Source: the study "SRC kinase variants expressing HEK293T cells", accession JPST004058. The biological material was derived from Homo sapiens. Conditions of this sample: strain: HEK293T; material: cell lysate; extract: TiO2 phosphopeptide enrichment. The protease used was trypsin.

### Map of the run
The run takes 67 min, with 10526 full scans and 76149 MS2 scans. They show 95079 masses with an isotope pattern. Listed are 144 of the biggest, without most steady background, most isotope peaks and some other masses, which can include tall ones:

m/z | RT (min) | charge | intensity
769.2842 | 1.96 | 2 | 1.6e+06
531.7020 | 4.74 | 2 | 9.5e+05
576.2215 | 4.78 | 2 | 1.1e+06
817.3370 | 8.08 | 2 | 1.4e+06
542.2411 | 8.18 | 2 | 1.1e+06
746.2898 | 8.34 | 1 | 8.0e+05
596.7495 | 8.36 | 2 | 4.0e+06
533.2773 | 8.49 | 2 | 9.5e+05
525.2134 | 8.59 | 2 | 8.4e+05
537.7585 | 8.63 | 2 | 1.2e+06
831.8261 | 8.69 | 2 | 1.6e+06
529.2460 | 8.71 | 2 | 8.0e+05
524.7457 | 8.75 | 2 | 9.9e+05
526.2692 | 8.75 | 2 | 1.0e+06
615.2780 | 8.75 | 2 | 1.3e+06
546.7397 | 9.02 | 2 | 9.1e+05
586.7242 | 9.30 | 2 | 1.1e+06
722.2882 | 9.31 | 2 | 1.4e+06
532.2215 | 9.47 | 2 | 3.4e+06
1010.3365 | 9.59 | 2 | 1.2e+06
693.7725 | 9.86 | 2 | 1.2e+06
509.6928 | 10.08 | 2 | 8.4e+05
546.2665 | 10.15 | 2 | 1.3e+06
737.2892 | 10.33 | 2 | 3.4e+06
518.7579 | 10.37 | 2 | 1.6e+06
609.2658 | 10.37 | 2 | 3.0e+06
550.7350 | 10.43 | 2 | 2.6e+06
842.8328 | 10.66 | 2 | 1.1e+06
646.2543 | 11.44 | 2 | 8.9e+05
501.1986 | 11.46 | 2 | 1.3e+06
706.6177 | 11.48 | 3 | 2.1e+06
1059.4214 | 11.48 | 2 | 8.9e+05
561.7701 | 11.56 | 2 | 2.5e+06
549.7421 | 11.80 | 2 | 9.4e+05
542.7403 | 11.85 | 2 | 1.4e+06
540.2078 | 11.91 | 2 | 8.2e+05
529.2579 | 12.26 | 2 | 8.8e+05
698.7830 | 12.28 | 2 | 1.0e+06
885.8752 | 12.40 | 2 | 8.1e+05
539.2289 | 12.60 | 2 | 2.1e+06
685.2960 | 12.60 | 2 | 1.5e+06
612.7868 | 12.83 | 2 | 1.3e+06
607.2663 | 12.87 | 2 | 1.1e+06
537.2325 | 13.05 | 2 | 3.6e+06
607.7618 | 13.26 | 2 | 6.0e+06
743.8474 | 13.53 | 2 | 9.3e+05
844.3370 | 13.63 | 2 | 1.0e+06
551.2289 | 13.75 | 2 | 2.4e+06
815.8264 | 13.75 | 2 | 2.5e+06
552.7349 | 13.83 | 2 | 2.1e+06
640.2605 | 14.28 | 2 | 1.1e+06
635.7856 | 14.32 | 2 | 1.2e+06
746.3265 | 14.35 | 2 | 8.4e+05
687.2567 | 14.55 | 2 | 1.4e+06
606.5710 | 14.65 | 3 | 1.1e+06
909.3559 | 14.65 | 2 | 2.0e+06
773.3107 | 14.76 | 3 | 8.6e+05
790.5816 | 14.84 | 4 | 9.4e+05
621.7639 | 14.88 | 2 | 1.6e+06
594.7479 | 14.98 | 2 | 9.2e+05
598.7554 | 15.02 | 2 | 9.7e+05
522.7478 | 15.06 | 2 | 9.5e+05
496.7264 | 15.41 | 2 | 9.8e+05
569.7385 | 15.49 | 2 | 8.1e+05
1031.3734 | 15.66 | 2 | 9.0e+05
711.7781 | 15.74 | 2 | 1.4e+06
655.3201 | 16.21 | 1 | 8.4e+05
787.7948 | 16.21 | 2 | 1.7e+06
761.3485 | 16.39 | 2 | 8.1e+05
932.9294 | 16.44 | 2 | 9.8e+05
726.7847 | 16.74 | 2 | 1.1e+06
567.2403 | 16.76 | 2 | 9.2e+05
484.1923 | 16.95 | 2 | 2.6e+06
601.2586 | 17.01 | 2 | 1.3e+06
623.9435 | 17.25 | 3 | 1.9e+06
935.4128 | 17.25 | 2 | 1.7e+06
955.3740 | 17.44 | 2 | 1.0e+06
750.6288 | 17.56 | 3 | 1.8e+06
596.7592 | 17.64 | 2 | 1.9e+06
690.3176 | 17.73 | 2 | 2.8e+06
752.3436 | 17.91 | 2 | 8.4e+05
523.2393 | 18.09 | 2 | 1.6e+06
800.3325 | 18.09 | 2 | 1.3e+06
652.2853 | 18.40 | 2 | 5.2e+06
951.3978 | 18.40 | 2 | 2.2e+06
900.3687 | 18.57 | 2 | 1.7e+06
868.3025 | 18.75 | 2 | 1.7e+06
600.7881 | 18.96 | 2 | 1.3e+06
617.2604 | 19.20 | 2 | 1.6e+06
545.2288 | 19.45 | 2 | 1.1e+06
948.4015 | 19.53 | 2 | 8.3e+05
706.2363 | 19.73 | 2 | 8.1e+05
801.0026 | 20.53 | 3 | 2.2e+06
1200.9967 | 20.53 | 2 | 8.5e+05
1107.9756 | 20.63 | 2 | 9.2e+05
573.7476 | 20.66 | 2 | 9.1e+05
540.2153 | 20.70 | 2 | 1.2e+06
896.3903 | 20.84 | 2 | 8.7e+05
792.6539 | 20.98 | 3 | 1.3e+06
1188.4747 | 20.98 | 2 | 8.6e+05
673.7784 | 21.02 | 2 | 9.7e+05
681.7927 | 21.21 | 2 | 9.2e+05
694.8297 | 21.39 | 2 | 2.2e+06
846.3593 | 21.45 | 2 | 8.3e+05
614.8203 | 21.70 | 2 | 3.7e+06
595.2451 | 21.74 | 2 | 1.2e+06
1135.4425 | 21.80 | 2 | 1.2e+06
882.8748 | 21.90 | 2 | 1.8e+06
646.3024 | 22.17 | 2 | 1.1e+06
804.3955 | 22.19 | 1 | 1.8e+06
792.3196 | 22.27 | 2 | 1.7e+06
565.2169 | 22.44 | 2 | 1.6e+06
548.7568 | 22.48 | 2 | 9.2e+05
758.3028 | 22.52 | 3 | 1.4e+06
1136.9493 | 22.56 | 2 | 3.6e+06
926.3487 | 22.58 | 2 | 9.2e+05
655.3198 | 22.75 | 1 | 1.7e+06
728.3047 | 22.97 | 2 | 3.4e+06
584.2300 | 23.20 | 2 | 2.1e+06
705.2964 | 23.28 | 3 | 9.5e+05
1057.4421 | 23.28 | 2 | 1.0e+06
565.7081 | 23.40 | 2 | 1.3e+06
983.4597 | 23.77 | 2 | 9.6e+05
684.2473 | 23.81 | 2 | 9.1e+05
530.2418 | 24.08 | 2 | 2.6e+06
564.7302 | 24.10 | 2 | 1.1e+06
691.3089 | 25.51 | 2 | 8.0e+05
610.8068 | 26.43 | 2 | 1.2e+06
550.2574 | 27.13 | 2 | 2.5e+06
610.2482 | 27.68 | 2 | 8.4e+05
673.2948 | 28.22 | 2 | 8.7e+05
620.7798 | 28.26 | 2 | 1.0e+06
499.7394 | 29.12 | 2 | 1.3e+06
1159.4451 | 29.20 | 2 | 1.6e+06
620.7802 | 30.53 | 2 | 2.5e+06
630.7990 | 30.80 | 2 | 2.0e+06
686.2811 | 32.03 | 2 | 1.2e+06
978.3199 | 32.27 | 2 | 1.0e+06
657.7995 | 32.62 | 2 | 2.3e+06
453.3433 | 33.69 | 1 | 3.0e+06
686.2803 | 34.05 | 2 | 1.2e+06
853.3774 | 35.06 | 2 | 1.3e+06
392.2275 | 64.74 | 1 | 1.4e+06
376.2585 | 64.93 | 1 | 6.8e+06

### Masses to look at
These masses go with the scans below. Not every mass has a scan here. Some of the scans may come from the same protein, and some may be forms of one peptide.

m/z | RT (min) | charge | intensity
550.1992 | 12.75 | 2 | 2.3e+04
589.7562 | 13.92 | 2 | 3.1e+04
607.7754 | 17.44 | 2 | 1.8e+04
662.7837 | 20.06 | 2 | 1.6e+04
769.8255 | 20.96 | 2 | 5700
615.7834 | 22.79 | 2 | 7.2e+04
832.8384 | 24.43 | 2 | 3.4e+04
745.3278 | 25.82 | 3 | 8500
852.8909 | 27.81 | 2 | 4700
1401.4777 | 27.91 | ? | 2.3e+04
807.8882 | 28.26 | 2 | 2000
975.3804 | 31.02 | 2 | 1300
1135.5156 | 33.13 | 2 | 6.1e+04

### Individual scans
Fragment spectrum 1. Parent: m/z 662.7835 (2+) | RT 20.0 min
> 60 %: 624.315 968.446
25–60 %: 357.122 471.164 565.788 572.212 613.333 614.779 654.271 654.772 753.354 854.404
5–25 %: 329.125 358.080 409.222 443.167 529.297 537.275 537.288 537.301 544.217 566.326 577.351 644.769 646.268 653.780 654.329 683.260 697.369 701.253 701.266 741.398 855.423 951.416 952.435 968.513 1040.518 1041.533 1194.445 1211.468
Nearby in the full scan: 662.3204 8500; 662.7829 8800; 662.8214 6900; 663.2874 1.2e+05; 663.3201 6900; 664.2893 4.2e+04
Peak assignments: y3+ +SFR = 409.222, y4+ +Q = 537.275, y5+ +S = 624.315, y6+ +E = 753.354, y7+ +T = 854.404, y8+ +N = 968.446, y9+ +Y(ph) = 1211.468, b2+ +LY(ph) = 357.122, b3+ +N = 471.164, b4+ +T = 572.212, b5+ +E = 701.253, y8-NH3+ = 951.416, y9-NH3+ = 1194.445, a2+ = 329.125, a3+ = 443.167, a4+ = 544.217, p-H2O++ = 653.780, p-NH3++ = 654.271, Y(ph)N internal = 358.080, p-NH3++ isotope = 654.772
Potential peptides: {"LY(ph)NTESQSFR": "99%"}
Source protein: Denticleless protein homolog (DTL, Q9NZJ0)

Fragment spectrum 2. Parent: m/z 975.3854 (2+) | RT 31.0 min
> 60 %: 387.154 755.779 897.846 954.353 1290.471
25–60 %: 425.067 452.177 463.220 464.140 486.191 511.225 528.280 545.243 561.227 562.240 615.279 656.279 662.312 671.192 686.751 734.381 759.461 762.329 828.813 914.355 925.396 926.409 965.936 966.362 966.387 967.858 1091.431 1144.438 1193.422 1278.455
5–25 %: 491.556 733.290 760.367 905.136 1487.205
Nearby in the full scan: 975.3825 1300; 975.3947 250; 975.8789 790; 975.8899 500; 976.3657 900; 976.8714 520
Peak assignments: y8+ = 914.355, b4+ = 561.227, y10-H3PO4+ = 1091.431, y14-H3PO4++ = 762.329, p-H3PO4++ = 925.396
Potential peptides: {"YYYAVVDC(cam)DS(ph)PETASK via the M+2 peak": "50%", "YYYAVVDC(cam)DSPETAS(ph)K via the M+2 peak": "15%", "YYYAVVDC(cam)DSPET(ph)ASK via the M+2 peak": "5%"}
Same sequence; the site is what is uncertain.
Source protein: ESF1 homolog (ESF1, Q9H501), if the peptide is right

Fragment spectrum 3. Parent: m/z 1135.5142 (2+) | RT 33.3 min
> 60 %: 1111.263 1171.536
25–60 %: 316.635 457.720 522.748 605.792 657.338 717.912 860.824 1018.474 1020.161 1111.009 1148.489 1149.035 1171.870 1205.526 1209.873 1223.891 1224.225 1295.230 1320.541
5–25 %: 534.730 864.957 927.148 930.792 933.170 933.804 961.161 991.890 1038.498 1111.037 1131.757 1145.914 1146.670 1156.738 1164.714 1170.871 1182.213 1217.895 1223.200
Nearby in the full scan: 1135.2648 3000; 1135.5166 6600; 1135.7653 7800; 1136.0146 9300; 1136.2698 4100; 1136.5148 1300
Peak assignments: no ion series assigned
Potential peptides: unassigned

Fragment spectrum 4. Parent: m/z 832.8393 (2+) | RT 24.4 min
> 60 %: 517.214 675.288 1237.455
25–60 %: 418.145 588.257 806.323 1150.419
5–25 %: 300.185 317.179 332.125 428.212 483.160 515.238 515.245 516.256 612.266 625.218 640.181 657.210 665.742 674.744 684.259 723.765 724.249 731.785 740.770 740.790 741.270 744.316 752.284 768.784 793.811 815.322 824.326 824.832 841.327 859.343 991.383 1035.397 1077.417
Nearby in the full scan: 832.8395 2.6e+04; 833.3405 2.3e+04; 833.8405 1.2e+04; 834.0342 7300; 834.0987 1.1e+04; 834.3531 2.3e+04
Peak assignments: y2+ +Y(ph)R = 418.145, y3+ +V = 517.214, y4+ +A = 588.257, y5+ +S = 675.288, y6+ +M = 806.323, y8+ +ND = 1035.397, y9+ +D = 1150.419, y10+ +S = 1237.455, y12++ +DQ = 740.770, b4+ = 428.212, b5+ +S = 515.245, b7+ +DN = 744.316, b8+ +D = 859.343, b10+ +MS = 1077.417, y11-NH3++ = 674.744, b6-H2O+ = 612.266, b8-H2O+ = 841.327, p-NH3++ = 824.326, y12++ isotope = 741.270, p-NH3++ isotope = 824.832
Potential peptides: {"ALDQSDNDMSAVY(ph)R": "99%"}
Source protein: Cytokine-like nuclear factor N-PAC (GLYR1, Q49A26)

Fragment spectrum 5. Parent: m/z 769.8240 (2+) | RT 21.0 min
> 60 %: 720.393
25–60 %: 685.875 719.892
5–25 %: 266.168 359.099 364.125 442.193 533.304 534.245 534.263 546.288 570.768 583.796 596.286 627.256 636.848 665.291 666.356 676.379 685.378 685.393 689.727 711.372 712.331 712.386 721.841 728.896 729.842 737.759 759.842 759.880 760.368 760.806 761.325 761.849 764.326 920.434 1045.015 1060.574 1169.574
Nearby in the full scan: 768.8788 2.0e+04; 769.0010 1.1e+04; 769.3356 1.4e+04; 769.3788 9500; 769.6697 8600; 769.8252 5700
Peak assignments: y4+ = 534.245, y6+ +TE = 764.326, y7+ +R = 920.434, y8++ +F = 534.263, y9++ +V = 583.796, p-H2O++ = 760.806, p-NH3++ = 761.325
Potential peptides: {"Y(ph)EVFRTEEEEK": "90%"}
Source protein: Ubiquitin carboxyl-terminal hydrolase isozyme L3 (UCHL3, P15374)

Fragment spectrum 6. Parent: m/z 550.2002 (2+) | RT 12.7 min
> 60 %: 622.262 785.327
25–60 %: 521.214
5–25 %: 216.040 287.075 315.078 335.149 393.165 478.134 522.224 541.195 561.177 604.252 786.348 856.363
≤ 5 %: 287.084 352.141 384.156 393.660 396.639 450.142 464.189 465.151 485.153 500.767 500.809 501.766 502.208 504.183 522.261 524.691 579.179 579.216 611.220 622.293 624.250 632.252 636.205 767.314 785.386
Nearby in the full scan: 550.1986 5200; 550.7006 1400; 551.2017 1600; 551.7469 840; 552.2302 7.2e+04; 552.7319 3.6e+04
Peak assignments: y2+ +C(cam)R = 335.149, y3+ +E = 464.189, y4+ +G = 521.214, y5+ +T = 622.262, y6+ +Y = 785.327, y6++ = 393.165, y7+ +A = 856.363, b2+ +Y(ph)A = 315.078, b3+ +Y = 478.134, b4+ +T = 579.179, b5+ +G = 636.205, y4-NH3+ = 504.183, y5-H2O+ = 604.252, y6-H2O+ = 767.314, y6-H2O++ = 384.156, b4-H2O+ = 561.177, a1+ = 216.040, a2+ = 287.075, a3+ = 450.142, p-H2O++ = 541.195
Potential peptides: {"Y(ph)AYTGEC(cam)R": "99%"}
Source protein: DNA-directed RNA polymerase II subunit RPB2 (POLR2B, P30876)

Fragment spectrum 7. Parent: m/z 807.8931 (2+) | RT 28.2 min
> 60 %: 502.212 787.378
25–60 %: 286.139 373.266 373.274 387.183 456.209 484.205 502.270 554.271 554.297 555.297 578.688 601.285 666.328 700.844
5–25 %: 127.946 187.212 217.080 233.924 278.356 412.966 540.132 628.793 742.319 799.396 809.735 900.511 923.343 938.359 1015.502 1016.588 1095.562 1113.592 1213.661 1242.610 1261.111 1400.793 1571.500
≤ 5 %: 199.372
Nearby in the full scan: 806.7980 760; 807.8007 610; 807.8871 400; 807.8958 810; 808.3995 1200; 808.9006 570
Peak assignments: y6+ = 787.378, y9+ +VNL = 1113.592, y10+ +E = 1242.610, y12++ +AS = 700.844, b3+ +DVA = 286.139, b5+ +SE = 502.212, b6+ +V = 601.285, y9-H2O+ = 1095.562, b5-H2O+ = 484.205
Potential peptides: {"DVASEVNLTAY(ph)KPK": "90%"}
Source protein: ESF1 homolog (ESF1, Q9H501)

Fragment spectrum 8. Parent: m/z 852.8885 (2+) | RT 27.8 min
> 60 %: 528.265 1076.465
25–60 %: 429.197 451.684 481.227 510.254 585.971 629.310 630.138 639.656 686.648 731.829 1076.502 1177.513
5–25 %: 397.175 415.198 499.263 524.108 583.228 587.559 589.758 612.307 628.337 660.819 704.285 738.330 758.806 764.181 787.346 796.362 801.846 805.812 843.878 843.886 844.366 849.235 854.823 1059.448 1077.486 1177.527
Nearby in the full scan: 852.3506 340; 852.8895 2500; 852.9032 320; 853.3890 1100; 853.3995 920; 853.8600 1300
Peak assignments: y9+ = 1076.465, y10+ +T = 1177.513, y13++ +GEV = 731.829, b4+ = 429.197, b5+ +V = 528.265, b6+ +T = 629.310, y9-NH3+ = 1059.448, y14-H2O++ = 787.346, b5-H2O+ = 510.254, p-H2O++ = 843.886, p-NH3++ = 844.366
Potential peptides: {"LEGEVTPNSLSTSY(ph)K": "70%", "LEGEVTPNSLS(ph)TSYK": "5%", "LEGEVTPNSLSTS(ph)YK": "5%"}
Same sequence; the site is what is uncertain.
Source protein: Isoform 6 of Ankyrin repeat and KH domain-containing protein 1 (ANKHD1, Q8IWZ3-6) (or a close relative), if the peptide is right

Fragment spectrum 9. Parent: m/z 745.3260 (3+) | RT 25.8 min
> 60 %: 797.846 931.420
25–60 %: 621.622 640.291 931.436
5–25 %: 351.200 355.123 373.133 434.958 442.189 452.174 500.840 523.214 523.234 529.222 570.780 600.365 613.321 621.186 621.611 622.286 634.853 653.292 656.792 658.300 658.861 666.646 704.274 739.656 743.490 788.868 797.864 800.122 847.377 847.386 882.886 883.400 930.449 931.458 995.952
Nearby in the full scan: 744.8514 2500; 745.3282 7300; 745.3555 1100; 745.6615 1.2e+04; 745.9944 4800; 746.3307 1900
Peak assignments: y14++ = 797.846, y15++ +V = 847.377, y16++ +A = 882.886, y17++ +P = 931.420, b3+ +EDQ = 373.133, b6+ +PAV = 640.291, b3-H2O+ = 355.123, b4-H2O+ = 452.174, b5-H2O+ = 523.214, b6-H2O+ = 622.286, p-NH3+++ = 739.656
Potential peptides: {"EDQPAVPGETQGDSY(ph)FTGKK": "55%"}
Source protein: WD repeat-containing protein 3 (WDR3, Q9UNX4), if the peptide is right

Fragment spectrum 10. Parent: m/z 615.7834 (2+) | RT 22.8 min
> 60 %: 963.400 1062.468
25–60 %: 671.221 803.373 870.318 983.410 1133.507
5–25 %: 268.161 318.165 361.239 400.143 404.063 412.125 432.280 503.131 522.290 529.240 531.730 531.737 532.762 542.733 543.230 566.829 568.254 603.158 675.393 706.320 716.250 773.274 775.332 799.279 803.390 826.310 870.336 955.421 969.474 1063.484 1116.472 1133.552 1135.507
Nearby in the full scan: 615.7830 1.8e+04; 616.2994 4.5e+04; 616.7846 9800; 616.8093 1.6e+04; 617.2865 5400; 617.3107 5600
Peak assignments: y3+ +ITK = 361.239, y4+ +A = 432.280, y6+ +Y(ph)Q = 803.373, y7+ +C(cam) = 963.400, y8+ +V = 1062.468, y8++ = 531.737, y9+ +A = 1133.507, b3+ +PAV = 268.161, b5+ +C(cam)Y(ph) = 671.221, b6+ +Q = 799.279, b7+ +A = 870.318, b8+ +I = 983.410, y9-NH3+ = 1116.472, C(cam)Y(ph) internal = 404.063, VC(cam)Y(ph) internal = 503.131, C(cam)Y(ph)QA internal = 603.158
Potential peptides: {"PAVC(cam)Y(ph)QAITK": "99%"}
Source protein: Cytokine-like nuclear factor N-PAC (GLYR1, Q49A26)

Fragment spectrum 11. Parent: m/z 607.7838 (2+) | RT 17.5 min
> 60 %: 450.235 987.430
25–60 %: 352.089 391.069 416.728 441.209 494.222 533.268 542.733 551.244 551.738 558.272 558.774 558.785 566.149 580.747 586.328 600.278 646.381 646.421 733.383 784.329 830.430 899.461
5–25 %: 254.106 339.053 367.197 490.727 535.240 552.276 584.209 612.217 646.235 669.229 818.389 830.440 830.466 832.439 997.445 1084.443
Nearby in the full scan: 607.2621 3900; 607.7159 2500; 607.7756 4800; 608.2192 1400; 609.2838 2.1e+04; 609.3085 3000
Peak assignments: y6+ = 586.328, y9+ +GY(ph)T = 987.430, y9++ = 494.222, y10++ +N = 551.244, y10-NH3+ = 1084.443, y10-NH3++ = 542.733, b5-NH3+ = 612.217, b6-NH3+ = 669.229, p-H3PO4++ = 558.785
Potential peptides: {"INGY(ph)TGPGTVR": "85%", "INGYT(ph)GPGTVR": "5%"}
Same sequence; the site is what is uncertain.
Source protein: Transcription factor p65 (RELA, Q04206)

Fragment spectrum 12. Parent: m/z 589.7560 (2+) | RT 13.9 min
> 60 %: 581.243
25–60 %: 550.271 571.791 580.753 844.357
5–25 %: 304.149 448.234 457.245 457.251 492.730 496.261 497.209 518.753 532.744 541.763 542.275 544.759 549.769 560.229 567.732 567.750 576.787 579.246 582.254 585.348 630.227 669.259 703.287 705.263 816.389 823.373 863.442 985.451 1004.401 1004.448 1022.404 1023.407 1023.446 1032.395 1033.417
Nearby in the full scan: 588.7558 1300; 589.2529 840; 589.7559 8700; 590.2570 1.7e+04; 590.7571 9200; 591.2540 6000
Peak assignments: y3+ +IC(cam)R = 448.234, y7+ = 1022.404, b4+ = 630.227, b6+ +TI = 844.357, b7+ +C(cam) = 1004.401, p-H2O++ = 580.753, p-NH3++ = 581.243, y7+ isotope = 1023.407
Potential peptides: {"REY(ph)TTIC(cam)R": "95%"}
Source protein: Interferon-inducible double-stranded RNA-dependent protein kinase activator A (PRKRA, O75569)

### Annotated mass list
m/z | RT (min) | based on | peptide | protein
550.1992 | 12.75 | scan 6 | Y(ph)AYTGEC(cam)R | POLR2B
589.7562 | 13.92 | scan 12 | REY(ph)TTIC(cam)R | PRKRA
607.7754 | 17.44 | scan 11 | INGY(ph)TGPGTVR (site uncertain) | RELA
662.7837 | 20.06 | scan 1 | LY(ph)NTESQSFR | DTL
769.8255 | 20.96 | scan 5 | Y(ph)EVFRTEEEEK | UCHL3
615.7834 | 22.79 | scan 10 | PAVC(cam)Y(ph)QAITK | GLYR1
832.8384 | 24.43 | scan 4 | ALDQSDNDMSAVY(ph)R | GLYR1
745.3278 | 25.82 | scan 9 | EDQPAVPGETQGDSY(ph)FTGKK (uncertain) | WDR3, if the peptide is right
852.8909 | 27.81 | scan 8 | LEGEVTPNSLSTSY(ph)K (uncertain) | ANKHD1 (or a close relative), if the peptide is right
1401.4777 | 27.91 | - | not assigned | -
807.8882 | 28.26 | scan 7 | DVASEVNLTAY(ph)KPK | ESF1
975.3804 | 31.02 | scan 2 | YYYAVVDC(cam)DS(ph)PETASK via the M+2 peak (only a guess) | ESF1, if the peptide is right
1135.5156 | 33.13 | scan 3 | not assigned | -

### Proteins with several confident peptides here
- Scans 4 and 10: 2 peptides of Cytokine-like nuclear factor N-PAC (GLYR1, Q49A26). These scans cover residues 228-237 and 536-549 of its 553 residues.